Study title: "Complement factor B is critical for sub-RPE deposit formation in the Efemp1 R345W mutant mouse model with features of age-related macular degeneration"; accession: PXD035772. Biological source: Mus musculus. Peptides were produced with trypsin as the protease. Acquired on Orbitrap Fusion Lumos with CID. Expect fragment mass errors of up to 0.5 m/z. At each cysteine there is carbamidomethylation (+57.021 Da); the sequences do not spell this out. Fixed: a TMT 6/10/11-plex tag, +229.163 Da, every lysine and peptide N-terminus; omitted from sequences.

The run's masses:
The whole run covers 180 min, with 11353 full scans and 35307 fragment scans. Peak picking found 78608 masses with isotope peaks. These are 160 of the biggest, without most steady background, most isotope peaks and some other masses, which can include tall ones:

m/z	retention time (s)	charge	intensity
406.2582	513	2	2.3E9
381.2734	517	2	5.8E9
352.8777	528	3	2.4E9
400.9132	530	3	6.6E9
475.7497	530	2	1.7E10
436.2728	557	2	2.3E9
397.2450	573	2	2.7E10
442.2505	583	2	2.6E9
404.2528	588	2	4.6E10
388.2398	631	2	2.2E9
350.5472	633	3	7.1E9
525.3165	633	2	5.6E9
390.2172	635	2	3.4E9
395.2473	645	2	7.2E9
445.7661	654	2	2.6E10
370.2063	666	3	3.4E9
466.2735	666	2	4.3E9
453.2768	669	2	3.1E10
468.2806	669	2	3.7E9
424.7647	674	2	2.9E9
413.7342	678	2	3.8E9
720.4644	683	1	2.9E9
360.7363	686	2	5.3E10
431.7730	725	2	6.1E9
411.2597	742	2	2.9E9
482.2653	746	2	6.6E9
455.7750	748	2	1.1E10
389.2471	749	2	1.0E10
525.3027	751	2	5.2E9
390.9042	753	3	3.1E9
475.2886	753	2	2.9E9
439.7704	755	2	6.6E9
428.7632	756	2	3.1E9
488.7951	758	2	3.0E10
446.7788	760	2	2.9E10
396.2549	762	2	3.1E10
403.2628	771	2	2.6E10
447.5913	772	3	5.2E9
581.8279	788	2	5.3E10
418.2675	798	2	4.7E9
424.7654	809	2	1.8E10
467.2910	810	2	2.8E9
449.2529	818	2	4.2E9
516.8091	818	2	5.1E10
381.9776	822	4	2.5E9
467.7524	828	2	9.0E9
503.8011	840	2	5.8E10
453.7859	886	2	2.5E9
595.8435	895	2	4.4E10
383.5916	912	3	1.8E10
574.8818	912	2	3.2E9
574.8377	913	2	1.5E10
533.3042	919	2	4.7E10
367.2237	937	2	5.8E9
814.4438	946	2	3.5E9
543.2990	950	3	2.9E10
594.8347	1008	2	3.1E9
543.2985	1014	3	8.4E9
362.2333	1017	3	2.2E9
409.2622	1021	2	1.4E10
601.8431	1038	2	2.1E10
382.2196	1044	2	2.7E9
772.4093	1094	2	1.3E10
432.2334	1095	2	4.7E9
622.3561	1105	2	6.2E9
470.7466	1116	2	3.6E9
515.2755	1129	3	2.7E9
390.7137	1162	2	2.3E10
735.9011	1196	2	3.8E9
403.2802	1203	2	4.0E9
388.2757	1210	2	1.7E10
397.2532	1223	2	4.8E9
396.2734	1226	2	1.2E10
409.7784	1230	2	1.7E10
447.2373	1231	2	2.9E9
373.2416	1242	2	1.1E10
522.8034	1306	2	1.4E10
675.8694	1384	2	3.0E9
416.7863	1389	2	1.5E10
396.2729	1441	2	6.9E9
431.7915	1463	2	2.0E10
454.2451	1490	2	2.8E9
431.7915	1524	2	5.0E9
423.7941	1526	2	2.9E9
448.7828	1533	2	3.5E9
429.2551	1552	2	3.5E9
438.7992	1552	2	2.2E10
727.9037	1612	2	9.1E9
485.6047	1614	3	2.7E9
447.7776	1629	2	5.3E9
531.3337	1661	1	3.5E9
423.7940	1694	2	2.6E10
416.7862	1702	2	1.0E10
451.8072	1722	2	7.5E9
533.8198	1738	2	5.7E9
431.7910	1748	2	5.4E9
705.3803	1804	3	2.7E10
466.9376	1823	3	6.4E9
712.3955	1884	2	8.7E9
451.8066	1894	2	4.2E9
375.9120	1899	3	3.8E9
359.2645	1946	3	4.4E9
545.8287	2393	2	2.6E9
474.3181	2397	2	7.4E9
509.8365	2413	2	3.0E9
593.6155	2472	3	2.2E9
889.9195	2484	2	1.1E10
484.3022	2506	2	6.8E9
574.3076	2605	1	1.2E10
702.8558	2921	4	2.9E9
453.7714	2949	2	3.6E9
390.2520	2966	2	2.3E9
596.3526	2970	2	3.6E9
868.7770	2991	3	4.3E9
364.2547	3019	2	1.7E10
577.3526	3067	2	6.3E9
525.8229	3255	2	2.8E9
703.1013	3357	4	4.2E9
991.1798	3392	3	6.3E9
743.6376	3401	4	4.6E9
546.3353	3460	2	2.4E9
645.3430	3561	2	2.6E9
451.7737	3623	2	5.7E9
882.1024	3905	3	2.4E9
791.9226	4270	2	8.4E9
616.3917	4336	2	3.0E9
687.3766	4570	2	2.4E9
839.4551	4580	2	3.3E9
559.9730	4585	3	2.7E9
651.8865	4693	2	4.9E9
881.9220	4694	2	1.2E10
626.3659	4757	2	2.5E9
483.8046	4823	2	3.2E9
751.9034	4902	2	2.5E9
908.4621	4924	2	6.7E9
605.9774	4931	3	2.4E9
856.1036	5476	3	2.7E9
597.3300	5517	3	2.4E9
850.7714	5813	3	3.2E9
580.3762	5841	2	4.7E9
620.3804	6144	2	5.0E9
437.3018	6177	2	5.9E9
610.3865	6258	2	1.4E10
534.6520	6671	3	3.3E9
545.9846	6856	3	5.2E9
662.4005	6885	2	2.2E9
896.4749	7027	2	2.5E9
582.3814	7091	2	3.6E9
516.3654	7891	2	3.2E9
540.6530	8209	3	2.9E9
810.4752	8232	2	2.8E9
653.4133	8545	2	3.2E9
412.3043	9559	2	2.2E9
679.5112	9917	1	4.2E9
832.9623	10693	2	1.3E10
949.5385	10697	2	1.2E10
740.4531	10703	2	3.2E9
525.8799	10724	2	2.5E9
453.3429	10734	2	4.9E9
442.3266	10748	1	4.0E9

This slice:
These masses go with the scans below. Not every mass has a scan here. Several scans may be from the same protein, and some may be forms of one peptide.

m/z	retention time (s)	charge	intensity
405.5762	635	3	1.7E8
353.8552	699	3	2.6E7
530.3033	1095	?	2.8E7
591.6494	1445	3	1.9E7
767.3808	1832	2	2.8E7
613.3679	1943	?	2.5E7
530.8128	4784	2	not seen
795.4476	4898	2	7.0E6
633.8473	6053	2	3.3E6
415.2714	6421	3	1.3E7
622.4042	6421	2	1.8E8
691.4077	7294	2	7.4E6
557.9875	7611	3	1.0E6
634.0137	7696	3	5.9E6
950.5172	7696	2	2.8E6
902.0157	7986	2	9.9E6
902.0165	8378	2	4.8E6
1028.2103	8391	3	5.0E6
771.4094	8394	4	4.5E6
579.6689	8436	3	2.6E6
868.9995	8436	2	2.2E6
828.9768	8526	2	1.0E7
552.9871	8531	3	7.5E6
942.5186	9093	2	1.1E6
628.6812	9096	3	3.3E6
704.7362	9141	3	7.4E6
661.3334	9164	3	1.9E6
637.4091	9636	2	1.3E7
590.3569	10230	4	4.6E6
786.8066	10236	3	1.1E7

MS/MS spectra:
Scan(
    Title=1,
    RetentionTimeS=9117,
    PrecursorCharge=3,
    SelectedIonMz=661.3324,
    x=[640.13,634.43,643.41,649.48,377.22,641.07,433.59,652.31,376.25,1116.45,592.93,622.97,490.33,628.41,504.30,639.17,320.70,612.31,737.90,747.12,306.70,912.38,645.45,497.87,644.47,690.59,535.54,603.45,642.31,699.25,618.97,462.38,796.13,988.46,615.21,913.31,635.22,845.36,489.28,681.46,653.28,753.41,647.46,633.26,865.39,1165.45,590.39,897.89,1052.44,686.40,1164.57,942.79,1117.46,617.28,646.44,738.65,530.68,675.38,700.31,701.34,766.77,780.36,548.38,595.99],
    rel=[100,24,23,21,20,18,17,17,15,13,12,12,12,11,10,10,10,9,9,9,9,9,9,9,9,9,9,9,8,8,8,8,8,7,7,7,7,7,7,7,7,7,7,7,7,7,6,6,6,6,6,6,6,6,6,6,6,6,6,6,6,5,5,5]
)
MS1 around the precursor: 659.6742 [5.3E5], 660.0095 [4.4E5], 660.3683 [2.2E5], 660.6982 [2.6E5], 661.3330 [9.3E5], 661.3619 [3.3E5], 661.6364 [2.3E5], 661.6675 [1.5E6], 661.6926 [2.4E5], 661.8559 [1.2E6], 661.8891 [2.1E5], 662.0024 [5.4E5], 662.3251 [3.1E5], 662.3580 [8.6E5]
Candidates: {"LCHLLGM[Oxidation]NVM[Oxidation]EFTR": 0.99}
Protein: Myosin-10 (Myh10, Q61879)
Annotated peaks: b3^2 at 320.70; b4^2 at 377.22; b5^2 at 433.59; b6^2 at 462.38; b8^2 at 592.93; a3 at 612.31; y10^2 at 615.21; b3 at 640.13; b3+i at 641.07; y5 at 699.25; b4 at 753.41; y7 at 912.38; y9 at 1116.45; y9+i at 1117.46

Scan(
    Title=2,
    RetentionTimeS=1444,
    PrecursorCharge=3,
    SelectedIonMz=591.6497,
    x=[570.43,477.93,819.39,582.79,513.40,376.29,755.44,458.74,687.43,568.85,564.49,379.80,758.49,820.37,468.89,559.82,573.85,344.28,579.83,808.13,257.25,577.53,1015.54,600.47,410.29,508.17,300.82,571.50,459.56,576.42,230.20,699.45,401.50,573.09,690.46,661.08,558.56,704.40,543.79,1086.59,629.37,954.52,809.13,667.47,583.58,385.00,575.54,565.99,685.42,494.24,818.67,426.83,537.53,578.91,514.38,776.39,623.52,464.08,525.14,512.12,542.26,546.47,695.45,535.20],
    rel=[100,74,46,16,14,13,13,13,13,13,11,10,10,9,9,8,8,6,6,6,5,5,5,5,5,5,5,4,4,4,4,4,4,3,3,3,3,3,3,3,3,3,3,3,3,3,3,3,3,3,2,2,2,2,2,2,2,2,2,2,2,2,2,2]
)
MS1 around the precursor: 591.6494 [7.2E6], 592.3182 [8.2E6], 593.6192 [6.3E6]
Candidates: {"AM[Oxidation]QQDPVASSHK": 0.99}
Protein: Glutathione S-transferase omega-1 (Gsto1, O09131)
Annotated peaks: y4^2 at 344.28; y1 at 376.29; y5^2 at 379.80; b6^2 at 458.74; y7-H2O^2 at 468.89; y7^2 at 477.93; y2 at 513.40; y2+i at 514.38; b8^2 at 543.79; b3 at 576.42; y3 at 600.47; y4 at 687.43; b11^2 at 699.45; b4 at 704.40; y5 at 758.49; b5 at 819.39; b5+i at 820.37; y7 at 954.52; b7 at 1015.54; b8 at 1086.59

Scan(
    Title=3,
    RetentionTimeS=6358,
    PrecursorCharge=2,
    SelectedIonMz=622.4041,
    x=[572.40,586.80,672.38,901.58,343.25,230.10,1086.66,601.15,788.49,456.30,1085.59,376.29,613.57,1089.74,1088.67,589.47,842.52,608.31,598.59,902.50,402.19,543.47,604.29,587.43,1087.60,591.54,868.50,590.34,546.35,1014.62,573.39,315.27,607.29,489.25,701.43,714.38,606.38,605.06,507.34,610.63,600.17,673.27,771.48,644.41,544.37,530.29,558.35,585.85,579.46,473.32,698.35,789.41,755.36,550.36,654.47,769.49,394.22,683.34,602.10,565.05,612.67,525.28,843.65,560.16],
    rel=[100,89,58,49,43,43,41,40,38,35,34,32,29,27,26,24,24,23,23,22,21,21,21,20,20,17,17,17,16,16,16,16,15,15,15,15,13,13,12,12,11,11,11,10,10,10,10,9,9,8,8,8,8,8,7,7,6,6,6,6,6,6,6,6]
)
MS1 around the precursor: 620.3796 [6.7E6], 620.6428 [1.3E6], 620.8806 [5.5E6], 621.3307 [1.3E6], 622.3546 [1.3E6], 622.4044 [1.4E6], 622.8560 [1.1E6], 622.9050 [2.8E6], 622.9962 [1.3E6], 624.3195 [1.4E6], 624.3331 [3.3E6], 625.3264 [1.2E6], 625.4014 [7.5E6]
Candidates: {"IISEPVK": 0.85, "LLSEPVK": 0.10}
Protein: Rhodopsin kinase GRK1 (Grk1, Q9WVL4) (or a close relative)
Annotated peaks, assuming the first: a1 at 315.27; b1 at 343.25; y1 at 376.29; b2 at 456.30; b3-H2O at 525.28; b3 at 543.47; b3+i at 544.37; y3 at 572.40; y3+i at 573.39; precursor-H2O^2 at 613.57; a4 at 644.41; b4-H2O at 654.47; b4 at 672.38; b4+i at 673.27; y4-H2O at 683.34; y4 at 701.43; b5 at 769.49; y5-NH3 at 771.48; y5 at 788.49; y5+i at 789.41; b6 at 868.50; y6 at 901.58; y6+i at 902.50

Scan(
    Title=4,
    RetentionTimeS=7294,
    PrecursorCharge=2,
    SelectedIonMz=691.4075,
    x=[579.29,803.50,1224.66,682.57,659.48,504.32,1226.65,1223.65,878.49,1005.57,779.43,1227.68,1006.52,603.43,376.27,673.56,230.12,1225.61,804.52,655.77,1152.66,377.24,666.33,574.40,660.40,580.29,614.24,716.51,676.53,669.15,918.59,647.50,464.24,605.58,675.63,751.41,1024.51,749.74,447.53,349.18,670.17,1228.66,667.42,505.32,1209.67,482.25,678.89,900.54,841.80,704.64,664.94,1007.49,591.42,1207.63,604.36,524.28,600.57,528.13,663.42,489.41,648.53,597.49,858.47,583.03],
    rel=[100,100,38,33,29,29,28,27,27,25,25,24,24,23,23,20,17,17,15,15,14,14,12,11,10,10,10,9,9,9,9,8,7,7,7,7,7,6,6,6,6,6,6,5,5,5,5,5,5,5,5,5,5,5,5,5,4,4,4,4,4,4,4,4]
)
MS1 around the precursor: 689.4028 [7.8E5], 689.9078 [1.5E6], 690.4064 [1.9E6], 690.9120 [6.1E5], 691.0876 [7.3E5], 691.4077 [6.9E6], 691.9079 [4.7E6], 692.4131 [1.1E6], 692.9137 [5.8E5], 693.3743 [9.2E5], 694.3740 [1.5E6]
Candidates: {"FSDSLVQK": 0.99}
Protein: DNA mismatch repair protein Msh6 (Msh6, P54276)
Annotated peaks: a1 at 349.18; y1 at 376.27; b1 at 377.24; b2 at 464.24; y2 at 504.32; y2+i at 505.32; b3 at 579.29; b3+i at 580.29; y3 at 603.43; y3+i at 604.36; b4 at 666.33; b4+i at 667.42; precursor-H2O^2 at 682.57; y4 at 716.51; a5 at 751.41; b5 at 779.43; y5 at 803.50; y5+i at 804.52; b6 at 878.49; y6-H2O at 900.54; y6 at 918.59; y7 at 1005.57

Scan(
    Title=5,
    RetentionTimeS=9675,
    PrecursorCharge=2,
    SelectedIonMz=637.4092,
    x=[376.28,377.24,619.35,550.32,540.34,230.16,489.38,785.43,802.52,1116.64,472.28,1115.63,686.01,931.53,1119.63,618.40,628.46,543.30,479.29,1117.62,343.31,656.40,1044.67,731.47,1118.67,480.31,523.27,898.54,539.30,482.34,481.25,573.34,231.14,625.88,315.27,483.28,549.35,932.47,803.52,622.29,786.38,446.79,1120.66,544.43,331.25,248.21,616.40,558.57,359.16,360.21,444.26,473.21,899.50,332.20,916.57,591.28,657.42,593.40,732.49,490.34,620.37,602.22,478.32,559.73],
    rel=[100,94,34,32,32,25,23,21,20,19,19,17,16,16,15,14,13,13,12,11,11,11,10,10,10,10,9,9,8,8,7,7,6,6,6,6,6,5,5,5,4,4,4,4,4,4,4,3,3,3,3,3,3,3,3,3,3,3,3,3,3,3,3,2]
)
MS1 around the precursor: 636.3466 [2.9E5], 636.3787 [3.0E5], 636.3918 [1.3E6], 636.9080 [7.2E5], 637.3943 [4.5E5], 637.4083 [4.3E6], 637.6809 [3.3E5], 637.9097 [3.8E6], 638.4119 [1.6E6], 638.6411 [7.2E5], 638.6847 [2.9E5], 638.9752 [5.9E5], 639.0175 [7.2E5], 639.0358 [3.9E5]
Candidates: {"LEALELK": 0.99}
Protein: Glutathione S-transferase omega-1 (Gsto1, O09131) (or a close relative)
Annotated peaks: a1 at 315.27; b1 at 343.31; y1-NH3 at 359.16; y1 at 376.28; a2 at 444.26; b2 at 472.28; b2+i at 473.21; y2 at 489.38; y2+i at 490.34; b3 at 543.30; b3+i at 544.43; y3 at 618.40; precursor-H2O^2 at 628.46; b4 at 656.40; b4+i at 657.42; y4 at 731.47; y4+i at 732.49; b5 at 785.43; b5+i at 786.38; y5 at 802.52; y5+i at 803.52; b6 at 898.54; b6+i at 899.50; y6 at 931.53; y6+i at 932.47

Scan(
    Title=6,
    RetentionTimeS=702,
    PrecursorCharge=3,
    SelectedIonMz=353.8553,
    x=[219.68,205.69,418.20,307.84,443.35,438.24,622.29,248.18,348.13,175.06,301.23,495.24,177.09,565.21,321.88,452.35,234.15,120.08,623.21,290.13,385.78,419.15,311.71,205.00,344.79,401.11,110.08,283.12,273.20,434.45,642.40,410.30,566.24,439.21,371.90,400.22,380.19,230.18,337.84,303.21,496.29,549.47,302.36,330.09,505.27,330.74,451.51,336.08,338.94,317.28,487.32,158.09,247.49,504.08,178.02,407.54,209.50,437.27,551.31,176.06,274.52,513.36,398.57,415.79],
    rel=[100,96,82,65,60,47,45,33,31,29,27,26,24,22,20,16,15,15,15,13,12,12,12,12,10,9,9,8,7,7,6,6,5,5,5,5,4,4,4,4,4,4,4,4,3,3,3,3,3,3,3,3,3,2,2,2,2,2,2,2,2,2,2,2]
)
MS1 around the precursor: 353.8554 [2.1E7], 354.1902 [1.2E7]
Candidates: {"AHGFQDR": 0.99}
Protein: Beta-crystallin B3 (Crybb3, Q9JJU9)
Annotated peaks: Imm-H at 110.08; Imm-F at 120.08; y1-NH3 at 158.09; y1 at 175.06; b2^2 at 219.68; b3^2 at 248.18; a1 at 273.20; y4^2 at 283.12; y2 at 290.13; b1 at 301.23; y5^2 at 311.71; b4^2 at 321.88; precursor-H2O^3 at 348.13; y6^2 at 380.19; b5^2 at 385.78; y3-H2O at 400.22; y3-NH3 at 401.11; a2 at 410.30; y3 at 418.20; y3+i at 419.15; b2 at 438.24; b2+i at 439.21; b6^2 at 443.35; b3 at 495.24; b3+i at 496.29; y4 at 565.21; y4+i at 566.24; y5 at 622.29; y5+i at 623.21; b4 at 642.40

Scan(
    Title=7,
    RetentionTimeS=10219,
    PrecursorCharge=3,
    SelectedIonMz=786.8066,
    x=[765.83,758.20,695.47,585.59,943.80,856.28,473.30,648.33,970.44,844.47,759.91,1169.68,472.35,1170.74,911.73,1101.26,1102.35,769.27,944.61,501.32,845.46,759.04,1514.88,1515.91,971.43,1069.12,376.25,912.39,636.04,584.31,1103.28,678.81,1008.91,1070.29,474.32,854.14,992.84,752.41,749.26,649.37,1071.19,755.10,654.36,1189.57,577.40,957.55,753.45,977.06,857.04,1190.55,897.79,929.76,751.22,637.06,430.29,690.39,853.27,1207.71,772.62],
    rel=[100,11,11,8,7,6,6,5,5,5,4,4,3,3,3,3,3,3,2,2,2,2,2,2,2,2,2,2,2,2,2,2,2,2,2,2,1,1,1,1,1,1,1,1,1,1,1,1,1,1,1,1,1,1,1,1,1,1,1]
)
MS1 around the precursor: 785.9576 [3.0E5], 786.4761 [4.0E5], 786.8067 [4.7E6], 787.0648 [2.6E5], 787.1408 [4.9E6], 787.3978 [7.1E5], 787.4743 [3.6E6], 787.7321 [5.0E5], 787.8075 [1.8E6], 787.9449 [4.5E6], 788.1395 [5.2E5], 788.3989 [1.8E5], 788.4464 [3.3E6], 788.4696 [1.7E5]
Candidates: {"LSAM[Oxidation]PVPFTPELKPK": 0.99}
Protein: High mobility group nucleosome-binding domain-containing protein 5 (Hmgn5, Q9JL35)
Annotated peaks: y4^2 at 472.35; b3 at 501.32; y6^2 at 585.59; b4 at 648.33; b4+i at 649.37; y9^2 at 758.20; b6 at 844.47; b6+i at 845.46; y11^2 at 856.28; y6 at 1169.68; y6+i at 1170.74; y9 at 1514.88; y9+i at 1515.91

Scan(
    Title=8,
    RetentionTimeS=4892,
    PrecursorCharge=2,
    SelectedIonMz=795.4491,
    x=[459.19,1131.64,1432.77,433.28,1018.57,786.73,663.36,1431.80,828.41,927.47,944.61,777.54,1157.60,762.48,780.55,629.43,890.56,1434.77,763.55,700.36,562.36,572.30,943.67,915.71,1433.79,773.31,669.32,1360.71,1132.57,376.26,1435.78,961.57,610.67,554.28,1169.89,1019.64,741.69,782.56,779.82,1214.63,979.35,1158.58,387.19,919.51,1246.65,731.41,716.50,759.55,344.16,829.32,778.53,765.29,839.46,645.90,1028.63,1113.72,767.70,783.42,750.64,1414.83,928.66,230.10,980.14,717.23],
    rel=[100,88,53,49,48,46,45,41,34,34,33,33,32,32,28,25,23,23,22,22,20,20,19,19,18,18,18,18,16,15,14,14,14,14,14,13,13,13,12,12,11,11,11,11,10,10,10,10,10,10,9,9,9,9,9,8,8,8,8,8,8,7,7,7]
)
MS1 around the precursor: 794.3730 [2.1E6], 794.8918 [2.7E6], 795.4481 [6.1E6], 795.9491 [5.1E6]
Candidates: {"NDLGAQVTEGK": 0.99}
Protein: Utrophin (Utrn, E9Q6R7)
Annotated peaks: b1 at 344.16; y1 at 376.26; y2 at 433.28; b2 at 459.19; b3-H2O at 554.28; y3 at 562.36; b3 at 572.30; b4 at 629.43; y4 at 663.36; b5 at 700.36; y5 at 762.48; precursor-H2O^2 at 786.73; b6 at 828.41; b6+i at 829.32; y6 at 890.56; b7 at 927.47; b7+i at 928.66; y7 at 961.57; y8 at 1018.57; y8+i at 1019.64; b8 at 1028.63; y9 at 1131.64; y9+i at 1132.57; b9 at 1157.60; b9+i at 1158.58; b10 at 1214.63; y10 at 1246.65

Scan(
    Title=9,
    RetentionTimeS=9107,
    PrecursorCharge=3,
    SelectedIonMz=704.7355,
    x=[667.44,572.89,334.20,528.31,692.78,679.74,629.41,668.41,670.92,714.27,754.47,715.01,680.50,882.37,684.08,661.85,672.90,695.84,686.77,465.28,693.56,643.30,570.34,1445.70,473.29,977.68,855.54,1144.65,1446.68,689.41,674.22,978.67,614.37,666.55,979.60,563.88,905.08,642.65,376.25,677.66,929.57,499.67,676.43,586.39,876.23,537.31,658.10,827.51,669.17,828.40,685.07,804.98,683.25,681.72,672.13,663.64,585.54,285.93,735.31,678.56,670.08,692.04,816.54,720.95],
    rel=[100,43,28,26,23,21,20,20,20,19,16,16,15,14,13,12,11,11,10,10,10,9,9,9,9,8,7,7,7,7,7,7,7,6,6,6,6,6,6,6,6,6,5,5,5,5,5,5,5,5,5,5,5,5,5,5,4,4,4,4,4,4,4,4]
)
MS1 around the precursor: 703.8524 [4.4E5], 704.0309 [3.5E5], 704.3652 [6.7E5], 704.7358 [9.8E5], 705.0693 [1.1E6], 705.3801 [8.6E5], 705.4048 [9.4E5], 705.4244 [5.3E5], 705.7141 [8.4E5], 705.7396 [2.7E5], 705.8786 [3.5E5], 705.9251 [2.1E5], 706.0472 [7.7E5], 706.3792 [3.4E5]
Candidates: {"SPVSDTLSGALTSPPPK": 0.99}
Protein: Nascent polypeptide-associated complex subunit alpha, muscle-specific form (Naca, P70670)
Annotated peaks: y4^2 at 334.20; y1 at 376.25; b7^2 at 465.28; y2 at 473.29; b9-H2O^2 at 528.31; b9^2 at 537.31; b10-H2O^2 at 563.88; y3 at 570.34; b10^2 at 572.89; b11^2 at 629.41; y4 at 667.44; y4+i at 668.41; b12-H2O^2 at 670.92; b12^2 at 679.74; b13-H2O^2 at 714.27; y5 at 754.47; b6 at 816.54; y6 at 855.54; b7 at 929.57; b10 at 1144.65; b13 at 1445.70; b13+i at 1446.68

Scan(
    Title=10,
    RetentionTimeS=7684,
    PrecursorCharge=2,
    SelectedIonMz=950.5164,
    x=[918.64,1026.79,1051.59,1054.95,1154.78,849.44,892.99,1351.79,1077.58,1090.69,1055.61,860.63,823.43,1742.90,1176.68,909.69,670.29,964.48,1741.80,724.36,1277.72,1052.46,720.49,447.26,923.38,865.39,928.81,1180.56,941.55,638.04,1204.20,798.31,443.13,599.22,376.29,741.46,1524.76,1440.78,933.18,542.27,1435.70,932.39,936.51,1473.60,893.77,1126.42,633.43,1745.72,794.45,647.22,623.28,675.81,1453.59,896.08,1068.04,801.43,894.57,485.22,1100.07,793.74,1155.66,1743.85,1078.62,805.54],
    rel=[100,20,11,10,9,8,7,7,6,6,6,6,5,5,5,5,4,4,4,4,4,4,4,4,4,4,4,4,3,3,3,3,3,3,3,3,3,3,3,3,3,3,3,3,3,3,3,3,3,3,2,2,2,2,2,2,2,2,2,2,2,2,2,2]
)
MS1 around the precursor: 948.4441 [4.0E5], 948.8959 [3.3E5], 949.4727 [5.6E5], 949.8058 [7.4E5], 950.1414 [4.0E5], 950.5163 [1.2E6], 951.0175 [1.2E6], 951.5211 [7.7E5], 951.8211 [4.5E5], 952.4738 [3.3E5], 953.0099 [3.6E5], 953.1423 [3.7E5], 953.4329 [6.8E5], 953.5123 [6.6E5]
Candidates: {"M[Oxidation]GDTNTGLALAYAK": 0.90}
Protein: von Willebrand factor A domain-containing protein 1 (Vwa1, Q8R2Z5)
Annotated peaks: y1 at 376.29; y2 at 447.26; y5 at 794.45; precursor-H2O^2 at 941.55; y11 at 1351.79; b12-H2O at 1435.70; b12 at 1453.59; b13 at 1524.76

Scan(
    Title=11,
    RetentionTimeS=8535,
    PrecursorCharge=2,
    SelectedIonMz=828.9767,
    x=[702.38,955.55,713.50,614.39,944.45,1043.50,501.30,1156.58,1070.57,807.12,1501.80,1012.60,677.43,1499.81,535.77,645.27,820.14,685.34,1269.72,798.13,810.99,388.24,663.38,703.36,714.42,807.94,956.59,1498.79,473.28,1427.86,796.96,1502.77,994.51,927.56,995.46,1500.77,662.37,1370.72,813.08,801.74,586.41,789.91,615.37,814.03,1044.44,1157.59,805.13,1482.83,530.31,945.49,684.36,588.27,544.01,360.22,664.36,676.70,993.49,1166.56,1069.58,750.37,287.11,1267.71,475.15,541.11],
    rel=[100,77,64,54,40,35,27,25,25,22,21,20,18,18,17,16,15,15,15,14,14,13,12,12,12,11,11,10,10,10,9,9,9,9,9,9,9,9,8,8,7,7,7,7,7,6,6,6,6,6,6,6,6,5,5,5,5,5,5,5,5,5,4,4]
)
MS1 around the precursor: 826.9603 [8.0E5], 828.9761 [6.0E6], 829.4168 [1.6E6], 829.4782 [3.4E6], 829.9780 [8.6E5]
Candidates: {"GTLLVLEGPGTSQR": 0.99}
Protein: Thrombospondin-2 (Thbs2, Q03350)
Annotated peaks: b1 at 287.11; a2 at 360.22; b2 at 388.24; a3 at 473.28; b3 at 501.30; y5-H2O at 530.31; a4 at 586.41; b4 at 614.39; b4+i at 615.37; y6 at 645.27; y7-H2O at 684.36; y7-NH3 at 685.34; y7 at 702.38; y7+i at 703.36; b5 at 713.50; b5+i at 714.42; precursor-H2O^2 at 820.14; y9 at 944.45; y9+i at 945.49; b7 at 955.55; b7+i at 956.59; b8-H2O at 994.51; b8 at 1012.60; y10 at 1043.50; y10+i at 1044.44; y11 at 1156.58; y11+i at 1157.59; b10 at 1166.56; b11 at 1267.71; y12 at 1269.72; y13 at 1370.72; b13 at 1482.83

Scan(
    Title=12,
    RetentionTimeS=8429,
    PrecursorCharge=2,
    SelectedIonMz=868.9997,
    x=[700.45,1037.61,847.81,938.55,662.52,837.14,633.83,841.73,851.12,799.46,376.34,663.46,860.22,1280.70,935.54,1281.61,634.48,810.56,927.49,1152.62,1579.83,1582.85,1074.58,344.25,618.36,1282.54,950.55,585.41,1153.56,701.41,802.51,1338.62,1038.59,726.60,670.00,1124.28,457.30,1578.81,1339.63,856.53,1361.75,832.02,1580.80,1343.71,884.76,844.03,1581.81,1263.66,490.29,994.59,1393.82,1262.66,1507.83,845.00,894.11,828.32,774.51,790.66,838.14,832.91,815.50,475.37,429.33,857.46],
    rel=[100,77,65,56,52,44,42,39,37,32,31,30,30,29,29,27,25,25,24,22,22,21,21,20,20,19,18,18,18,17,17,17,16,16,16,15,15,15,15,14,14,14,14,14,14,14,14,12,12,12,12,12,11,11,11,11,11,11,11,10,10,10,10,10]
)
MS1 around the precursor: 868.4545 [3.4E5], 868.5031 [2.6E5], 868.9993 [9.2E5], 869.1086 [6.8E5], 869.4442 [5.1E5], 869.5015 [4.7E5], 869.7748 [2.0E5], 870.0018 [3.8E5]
Candidates: {"NIQDVGAFSTVK": 0.99}
Protein: Rhodopsin kinase GRK1 (Grk1, Q9WVL4)
Annotated peaks: b1 at 344.25; y1 at 376.34; a2 at 429.33; b2 at 457.30; y2 at 475.37; b3 at 585.41; y4 at 663.46; b4 at 700.45; b4+i at 701.41; b5 at 799.46; y5 at 810.56; b6 at 856.53; b6+i at 857.46; precursor-H2O^2 at 860.22; b7 at 927.49; y7 at 938.55; y8 at 1037.61; y8+i at 1038.59; b8 at 1074.58; y9 at 1152.62; y9+i at 1153.56; b10 at 1262.66; y10-NH3 at 1263.66; y10 at 1280.70; y10+i at 1281.61; b11-H2O at 1343.71; b11 at 1361.75; y11 at 1393.82

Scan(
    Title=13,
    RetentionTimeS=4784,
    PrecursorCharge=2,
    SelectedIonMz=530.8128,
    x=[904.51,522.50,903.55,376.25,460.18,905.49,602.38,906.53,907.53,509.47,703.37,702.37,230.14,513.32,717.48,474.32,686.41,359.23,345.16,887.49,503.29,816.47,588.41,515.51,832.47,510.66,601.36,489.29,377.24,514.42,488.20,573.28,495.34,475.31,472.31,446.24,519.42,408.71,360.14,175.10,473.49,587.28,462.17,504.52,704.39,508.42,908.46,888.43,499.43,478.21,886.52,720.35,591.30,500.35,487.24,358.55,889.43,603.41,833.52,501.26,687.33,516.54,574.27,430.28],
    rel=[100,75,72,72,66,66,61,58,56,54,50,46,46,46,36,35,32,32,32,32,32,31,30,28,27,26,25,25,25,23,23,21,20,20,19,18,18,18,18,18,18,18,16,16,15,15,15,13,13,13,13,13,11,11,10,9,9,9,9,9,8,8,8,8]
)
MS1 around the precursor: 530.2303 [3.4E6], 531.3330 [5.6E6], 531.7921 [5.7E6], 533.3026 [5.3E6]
Candidates: {"ETLLAER": 0.60}
Annotated peaks: y1 at 175.10; b1 at 359.23; b2 at 460.18; y4 at 488.20; b3 at 573.28; b3+i at 574.27; y5 at 601.36; b4 at 686.41; b4+i at 687.33; y6 at 702.37; b6 at 886.52

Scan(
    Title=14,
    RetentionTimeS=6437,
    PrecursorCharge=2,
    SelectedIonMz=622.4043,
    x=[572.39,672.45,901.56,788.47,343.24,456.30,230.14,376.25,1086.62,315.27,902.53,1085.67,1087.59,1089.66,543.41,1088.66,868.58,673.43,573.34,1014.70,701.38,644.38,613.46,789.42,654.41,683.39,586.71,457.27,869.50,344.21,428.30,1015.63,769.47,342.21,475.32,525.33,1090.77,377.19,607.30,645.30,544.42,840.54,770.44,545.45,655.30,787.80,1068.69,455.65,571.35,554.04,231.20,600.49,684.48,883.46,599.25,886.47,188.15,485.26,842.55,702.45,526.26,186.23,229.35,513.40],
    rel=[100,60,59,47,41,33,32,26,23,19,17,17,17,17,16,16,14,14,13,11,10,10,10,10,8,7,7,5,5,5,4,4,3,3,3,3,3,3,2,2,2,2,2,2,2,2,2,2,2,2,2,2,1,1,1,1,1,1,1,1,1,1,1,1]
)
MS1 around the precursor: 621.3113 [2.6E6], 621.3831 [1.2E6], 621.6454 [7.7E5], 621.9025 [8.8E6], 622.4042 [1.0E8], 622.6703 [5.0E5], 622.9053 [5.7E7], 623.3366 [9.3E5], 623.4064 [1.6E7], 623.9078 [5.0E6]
The same precursor as scan 3. The peaks in common include scan 3's b4, b5, b6, y1, y3, y4, y5 and y6.
Candidates: {"IISEPVK": 0.85, "LLSEPVK": 0.10}
Protein: Rhodopsin kinase GRK1 (Grk1, Q9WVL4) (or a close relative)
Annotated peaks, assuming the first: a1 at 315.27; y4-H2O^2 at 342.21; b1 at 343.24; y1 at 376.25; y1+i at 377.19; a2 at 428.30; b2 at 456.30; y2 at 475.32; b3-H2O at 525.33; b3-H2O+i at 526.26; b3 at 543.41; b3+i at 544.42; y3 at 572.39; y3+i at 573.34; precursor-H2O^2 at 613.46; a4 at 644.38; b4-H2O at 654.41; b4-H2O+i at 655.30; b4 at 672.45; b4+i at 673.43; y4-H2O at 683.39; y4 at 701.38; y4+i at 702.45; b5 at 769.47; y5 at 788.47; y5+i at 789.42; a6 at 840.54; b6 at 868.58; b6+i at 869.50; y6 at 901.56; y6+i at 902.53

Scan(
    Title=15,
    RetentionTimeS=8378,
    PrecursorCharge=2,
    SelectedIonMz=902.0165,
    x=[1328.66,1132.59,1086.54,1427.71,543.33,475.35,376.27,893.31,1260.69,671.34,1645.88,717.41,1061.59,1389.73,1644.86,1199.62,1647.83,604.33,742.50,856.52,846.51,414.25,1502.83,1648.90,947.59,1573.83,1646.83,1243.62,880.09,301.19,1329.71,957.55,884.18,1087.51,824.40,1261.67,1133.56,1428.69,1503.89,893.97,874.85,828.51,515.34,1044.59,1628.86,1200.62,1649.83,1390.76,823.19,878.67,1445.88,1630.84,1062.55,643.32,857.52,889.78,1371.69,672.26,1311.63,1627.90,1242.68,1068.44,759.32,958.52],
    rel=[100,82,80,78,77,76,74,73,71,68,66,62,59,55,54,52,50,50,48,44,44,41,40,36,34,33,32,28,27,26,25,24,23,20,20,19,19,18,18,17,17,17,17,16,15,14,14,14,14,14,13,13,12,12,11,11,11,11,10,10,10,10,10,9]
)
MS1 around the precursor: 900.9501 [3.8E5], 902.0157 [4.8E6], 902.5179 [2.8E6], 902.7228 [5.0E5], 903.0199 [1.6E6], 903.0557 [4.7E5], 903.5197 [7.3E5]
Candidates: {"ALEQANTELEVK": 0.99}
Protein: Keratin, type I cytoskeletal 15 (Krt15, Q61414) (or a close relative)
Annotated peaks: b1 at 301.19; y1 at 376.27; b2 at 414.25; y2 at 475.35; a3 at 515.34; b3 at 543.33; y3 at 604.33; a4 at 643.32; b4 at 671.34; b4+i at 672.26; y4 at 717.41; b5 at 742.50; y5-H2O or a6 at 828.51; y5 at 846.51; b6 at 856.52; b6+i at 857.52; precursor-H2O^2 at 893.31; precursor-NH3^2 at 893.97; y6 at 947.59; b7 at 957.55; b7+i at 958.52; y7-NH3 at 1044.59; y7 at 1061.59; y7+i at 1062.55; b8-H2O at 1068.44; b8 at 1086.54; b8+i at 1087.51; y8 at 1132.59; y8+i at 1133.56; b9 at 1199.62; b9+i at 1200.62; y9-H2O at 1242.68; y9-NH3 at 1243.62; y9 at 1260.69; y9+i at 1261.67; b10-NH3 at 1311.63; b10 at 1328.66; b10+i at 1329.71; y10-H2O at 1371.69; y10 at 1389.73; y10+i at 1390.76; b11 at 1427.71; b11+i at 1428.69; y11 at 1502.83; y11+i at 1503.89

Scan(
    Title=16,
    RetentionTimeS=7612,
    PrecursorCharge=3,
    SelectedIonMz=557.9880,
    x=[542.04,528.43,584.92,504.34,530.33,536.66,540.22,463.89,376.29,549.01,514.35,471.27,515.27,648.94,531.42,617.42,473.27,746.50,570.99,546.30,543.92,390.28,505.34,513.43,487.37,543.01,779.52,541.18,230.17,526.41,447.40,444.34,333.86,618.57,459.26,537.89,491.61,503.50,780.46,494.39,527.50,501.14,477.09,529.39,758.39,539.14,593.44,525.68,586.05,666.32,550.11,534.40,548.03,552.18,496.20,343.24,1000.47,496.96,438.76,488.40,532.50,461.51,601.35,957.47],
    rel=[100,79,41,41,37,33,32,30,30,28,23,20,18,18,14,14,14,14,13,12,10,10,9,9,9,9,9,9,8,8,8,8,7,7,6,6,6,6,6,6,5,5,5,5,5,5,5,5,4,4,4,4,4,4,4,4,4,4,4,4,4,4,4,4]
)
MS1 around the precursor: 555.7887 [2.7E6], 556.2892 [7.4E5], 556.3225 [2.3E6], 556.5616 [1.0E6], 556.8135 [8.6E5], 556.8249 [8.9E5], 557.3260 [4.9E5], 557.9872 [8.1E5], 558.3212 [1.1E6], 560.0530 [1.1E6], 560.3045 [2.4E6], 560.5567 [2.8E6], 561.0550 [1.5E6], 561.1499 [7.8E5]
Candidates: {"LHDALM[Oxidation]ELQK": 0.99}
Protein: Utrophin (Utrn, E9Q6R7)
Annotated peaks: b1 at 343.24; y1 at 376.29; b5^2 at 390.28; y5^2 at 447.40; b6^2 at 463.89; y2-NH3 at 487.37; y2-NH3+i at 488.40; y2 at 504.34; y2+i at 505.34; b7^2 at 528.43; b8^2 at 584.92; y3 at 617.42; y3+i at 618.57; b9^2 at 648.94; b4 at 666.32; y4 at 746.50; b5 at 779.52; b5+i at 780.46

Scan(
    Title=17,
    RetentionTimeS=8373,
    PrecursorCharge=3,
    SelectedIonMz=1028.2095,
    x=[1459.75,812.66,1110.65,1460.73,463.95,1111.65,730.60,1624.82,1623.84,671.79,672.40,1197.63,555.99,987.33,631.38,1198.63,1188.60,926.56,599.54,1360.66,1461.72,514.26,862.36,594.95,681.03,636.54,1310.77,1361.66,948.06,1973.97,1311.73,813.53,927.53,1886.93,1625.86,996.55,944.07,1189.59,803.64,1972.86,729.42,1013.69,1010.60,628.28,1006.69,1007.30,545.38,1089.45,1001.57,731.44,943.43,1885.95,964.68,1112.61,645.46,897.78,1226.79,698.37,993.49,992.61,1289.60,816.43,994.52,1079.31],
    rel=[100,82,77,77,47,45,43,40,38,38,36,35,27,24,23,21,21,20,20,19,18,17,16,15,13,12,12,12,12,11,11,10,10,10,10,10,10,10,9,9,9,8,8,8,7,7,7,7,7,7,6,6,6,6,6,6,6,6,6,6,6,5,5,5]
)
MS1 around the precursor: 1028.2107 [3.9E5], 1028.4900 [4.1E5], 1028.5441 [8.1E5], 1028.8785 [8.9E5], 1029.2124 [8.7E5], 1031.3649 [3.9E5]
Candidates: {"ETPATSSEGVTAVPSEISPSPPTPASK": 0.99}
Protein: Nascent polypeptide-associated complex subunit alpha, muscle-specific form (Naca, P70670)
Annotated peaks: y7^2 at 463.95; b9^2 at 545.38; y9^2 at 555.99; b10^2 at 594.95; y10^2 at 599.54; b4 at 628.28; y4 at 631.38; b11^2 at 645.46; b12^2 at 681.03; b5 at 729.42; b13^2 at 730.60; y14-H2O^2 at 803.64; y14^2 at 812.66; b6 at 816.43; y15^2 at 862.36; y16^2 at 897.78; y7 at 926.56; y7+i at 927.53; b17^2 at 943.43; y17^2 at 948.06; b18^2 at 987.33; y8-NH3 at 996.55; y8 at 1013.69; b20^2 at 1079.31; b9 at 1089.45; y9 at 1110.65; y9+i at 1111.65; b10 at 1188.60; b10+i at 1189.59; y10 at 1197.63; y10+i at 1198.63; b23^2 at 1226.79; b11 at 1289.60; y11 at 1310.77; y11+i at 1311.73; b12 at 1360.66; b12+i at 1361.66; b13 at 1459.75; b13+i at 1460.73; y14 at 1623.84; y14+i at 1624.82; b17 at 1885.95; b18 at 1972.86; b18+i at 1973.97

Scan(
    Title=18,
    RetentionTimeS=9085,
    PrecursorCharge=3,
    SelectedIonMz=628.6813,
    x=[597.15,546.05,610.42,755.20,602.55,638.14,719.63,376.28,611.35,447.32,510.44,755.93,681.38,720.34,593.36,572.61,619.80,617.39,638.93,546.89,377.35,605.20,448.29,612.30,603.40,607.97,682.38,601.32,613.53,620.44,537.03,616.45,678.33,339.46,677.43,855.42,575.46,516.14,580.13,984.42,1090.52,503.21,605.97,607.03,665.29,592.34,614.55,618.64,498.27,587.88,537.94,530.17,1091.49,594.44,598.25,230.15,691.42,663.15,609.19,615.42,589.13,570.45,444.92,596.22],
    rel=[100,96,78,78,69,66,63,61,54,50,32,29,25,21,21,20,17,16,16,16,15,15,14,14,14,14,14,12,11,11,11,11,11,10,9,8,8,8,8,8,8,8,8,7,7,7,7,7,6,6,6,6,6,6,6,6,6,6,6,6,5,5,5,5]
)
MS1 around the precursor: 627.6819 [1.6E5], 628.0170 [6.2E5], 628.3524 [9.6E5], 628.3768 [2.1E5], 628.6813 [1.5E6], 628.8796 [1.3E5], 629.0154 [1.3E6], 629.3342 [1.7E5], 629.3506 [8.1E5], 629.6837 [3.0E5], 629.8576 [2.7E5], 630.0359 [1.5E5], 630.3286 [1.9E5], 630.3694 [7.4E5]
Candidates: {"MGDTNTGLALAYAK": 0.90}
Protein: von Willebrand factor A domain-containing protein 1 (Vwa1, Q8R2Z5)
Annotated peaks: y1 at 376.28; y1+i at 377.35; y2 at 447.32; y2+i at 448.29; b8^2 at 510.44; b9-H2O^2 at 537.03; b9^2 at 546.05; y3-H2O at 592.34; y3-NH3 or b10-H2O^2 at 593.36; b10^2 at 602.55; y3 at 610.42; b11^2 at 638.14; y4 at 681.38; y4+i at 682.38; b12^2 at 719.63; a5 at 720.34; b13^2 at 755.20; b9 at 1090.52; b9+i at 1091.49

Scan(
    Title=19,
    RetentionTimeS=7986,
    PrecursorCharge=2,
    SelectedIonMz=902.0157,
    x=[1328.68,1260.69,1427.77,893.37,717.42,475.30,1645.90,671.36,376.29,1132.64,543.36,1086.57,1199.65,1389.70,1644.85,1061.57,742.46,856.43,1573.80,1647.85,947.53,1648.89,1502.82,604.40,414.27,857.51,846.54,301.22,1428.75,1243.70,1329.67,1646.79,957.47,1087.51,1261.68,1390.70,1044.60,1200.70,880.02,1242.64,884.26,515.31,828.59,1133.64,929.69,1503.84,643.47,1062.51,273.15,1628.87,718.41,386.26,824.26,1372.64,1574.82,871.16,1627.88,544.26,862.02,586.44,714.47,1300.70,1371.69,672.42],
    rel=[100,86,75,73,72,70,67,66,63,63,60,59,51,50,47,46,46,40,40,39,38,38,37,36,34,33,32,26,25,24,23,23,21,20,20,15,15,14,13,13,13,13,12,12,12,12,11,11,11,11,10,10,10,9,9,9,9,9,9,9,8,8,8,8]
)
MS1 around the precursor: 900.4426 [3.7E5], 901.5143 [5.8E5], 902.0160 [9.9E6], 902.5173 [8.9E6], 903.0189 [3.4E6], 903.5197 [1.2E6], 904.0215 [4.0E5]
The same precursor as scan 15, but 7 min earlier. Recurring here: scan 15's y4, y5, y6, y7, y8, y9, y10 and y11.
Candidates: {"ALEQANTELEVK": 0.99}
Protein: Keratin, type I cytoskeletal 15 (Krt15, Q61414) (or a close relative)
Annotated peaks: a1 at 273.15; b1 at 301.22; y1 at 376.29; a2 at 386.26; b2 at 414.27; y2 at 475.30; a3 at 515.31; b3 at 543.36; b3+i at 544.26; y3-H2O at 586.44; y3 at 604.40; a4 at 643.47; b4 at 671.36; b4+i at 672.42; a5 at 714.47; y4 at 717.42; y4+i at 718.41; b5 at 742.46; y5 at 846.54; b6 at 856.43; precursor-H2O^2 at 893.37; y6 at 947.53; b7 at 957.47; y7-NH3 at 1044.60; y7 at 1061.57; y7+i at 1062.51; b8 at 1086.57; b8+i at 1087.51; y8 at 1132.64; y8+i at 1133.64; b9 at 1199.65; b9+i at 1200.70; y9-H2O at 1242.64; y9-NH3 at 1243.70; y9 at 1260.69; y9+i at 1261.68; a10 at 1300.70; b10 at 1328.68; b10+i at 1329.67; y10-H2O at 1371.69; y10-NH3 at 1372.64; y10 at 1389.70; y10+i at 1390.70; b11 at 1427.77; b11+i at 1428.75; y11 at 1502.82; y11+i at 1503.84

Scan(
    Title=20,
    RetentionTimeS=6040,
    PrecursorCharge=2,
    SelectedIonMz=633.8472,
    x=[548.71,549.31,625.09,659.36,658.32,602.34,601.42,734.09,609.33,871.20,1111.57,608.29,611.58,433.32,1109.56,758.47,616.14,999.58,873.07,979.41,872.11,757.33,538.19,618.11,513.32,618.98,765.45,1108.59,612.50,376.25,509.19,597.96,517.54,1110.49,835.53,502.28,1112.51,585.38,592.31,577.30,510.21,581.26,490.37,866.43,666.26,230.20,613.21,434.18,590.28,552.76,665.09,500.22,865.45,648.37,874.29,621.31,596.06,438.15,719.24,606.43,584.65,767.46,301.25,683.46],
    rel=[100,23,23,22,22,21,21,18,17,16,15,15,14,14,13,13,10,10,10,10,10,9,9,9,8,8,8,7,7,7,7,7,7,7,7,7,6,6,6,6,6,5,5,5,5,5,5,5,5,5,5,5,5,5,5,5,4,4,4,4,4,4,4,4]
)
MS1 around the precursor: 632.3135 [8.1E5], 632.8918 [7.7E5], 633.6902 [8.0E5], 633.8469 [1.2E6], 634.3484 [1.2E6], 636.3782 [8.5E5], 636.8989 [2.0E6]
Candidates: {"YENELTLR": 0.85}
Protein: Keratin, type I cytoskeletal 15 (Krt15, Q61414) (or a close relative)
Annotated peaks: y4 at 502.28; a3 at 608.29; b3-H2O at 618.11; precursor-H2O^2 at 625.09; b4 at 765.45; b6 at 979.41

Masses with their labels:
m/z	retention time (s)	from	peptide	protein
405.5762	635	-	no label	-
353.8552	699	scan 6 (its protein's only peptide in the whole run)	AHGFQDR	Crybb3 (rests on one peptide)
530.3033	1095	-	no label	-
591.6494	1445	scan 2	AM[Oxidation]QQDPVASSHK	Gsto1
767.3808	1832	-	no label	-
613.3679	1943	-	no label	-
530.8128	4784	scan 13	ETLLAER (uncertain)	-
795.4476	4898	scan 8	NDLGAQVTEGK	Utrn
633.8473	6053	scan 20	YENELTLR	Krt15 (or a close relative)
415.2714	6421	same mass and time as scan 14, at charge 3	IISEPVK	Grk1 (or a close relative)
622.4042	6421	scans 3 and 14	IISEPVK	Grk1 (or a close relative)
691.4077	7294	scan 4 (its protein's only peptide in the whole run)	FSDSLVQK	Msh6 (rests on one peptide)
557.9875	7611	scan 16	LHDALM[Oxidation]ELQK	Utrn
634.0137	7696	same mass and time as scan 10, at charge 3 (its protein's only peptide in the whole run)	M[Oxidation]GDTNTGLALAYAK	Vwa1 (rests on one peptide)
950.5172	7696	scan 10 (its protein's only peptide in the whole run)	M[Oxidation]GDTNTGLALAYAK	Vwa1 (rests on one peptide)
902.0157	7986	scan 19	ALEQANTELEVK	Krt15 (or a close relative)
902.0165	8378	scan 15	ALEQANTELEVK	Krt15 (or a close relative)
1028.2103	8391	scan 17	ETPATSSEGVTAVPSEISPSPPTPASK	Naca
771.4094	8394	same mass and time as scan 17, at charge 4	ETPATSSEGVTAVPSEISPSPPTPASK	Naca
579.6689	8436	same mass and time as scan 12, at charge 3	NIQDVGAFSTVK	Grk1
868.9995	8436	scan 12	NIQDVGAFSTVK	Grk1
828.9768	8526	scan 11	GTLLVLEGPGTSQR	Thbs2
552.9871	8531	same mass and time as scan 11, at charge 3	GTLLVLEGPGTSQR	Thbs2
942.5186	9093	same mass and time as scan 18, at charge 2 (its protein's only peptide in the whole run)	MGDTNTGLALAYAK	Vwa1 (rests on one peptide)
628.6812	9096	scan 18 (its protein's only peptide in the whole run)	MGDTNTGLALAYAK	Vwa1 (rests on one peptide)
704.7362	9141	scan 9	SPVSDTLSGALTSPPPK	Naca
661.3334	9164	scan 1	LCHLLGM[Oxidation]NVM[Oxidation]EFTR	Myh10
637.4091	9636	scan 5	LEALELK	Gsto1 (or a close relative)
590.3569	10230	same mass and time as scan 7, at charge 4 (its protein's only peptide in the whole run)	LSAM[Oxidation]PVPFTPELKPK	Hmgn5 (rests on one peptide)
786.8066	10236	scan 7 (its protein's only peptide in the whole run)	LSAM[Oxidation]PVPFTPELKPK	Hmgn5 (rests on one peptide)

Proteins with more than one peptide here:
- Scans 2 and 5: 2 peptides of Glutathione S-transferase omega-1 (Gsto1, O09131). These scans cover residues 183-189 and 204-215 of its 240 residues. 1 of the peptides could also come from a close relative.
- Scans 3, 12 and 14: 2 peptides of Rhodopsin kinase GRK1 (Grk1, Q9WVL4). These scans cover residues 408-414 and 483-494 of its 564 residues. 1 of the peptides could also come from a close relative.
- Scans 8 and 16: 2 peptides of Utrophin (Utrn, E9Q6R7). These scans cover residues 415-424 and 1526-1536 of its 3430 residues.
- Scans 9 and 17: 2 peptides of Nascent polypeptide-associated complex subunit alpha, muscle-specific form (Naca, P70670). These scans cover residues 951-967 and 1238-1264 of its 2187 residues.
- Scans 15, 19 and 20: 2 peptides of Keratin, type I cytoskeletal 15 (Krt15, Q61414). These scans cover residues 118-129 and 188-195 of its 452 residues. 1 of the peptides could also come from a close relative.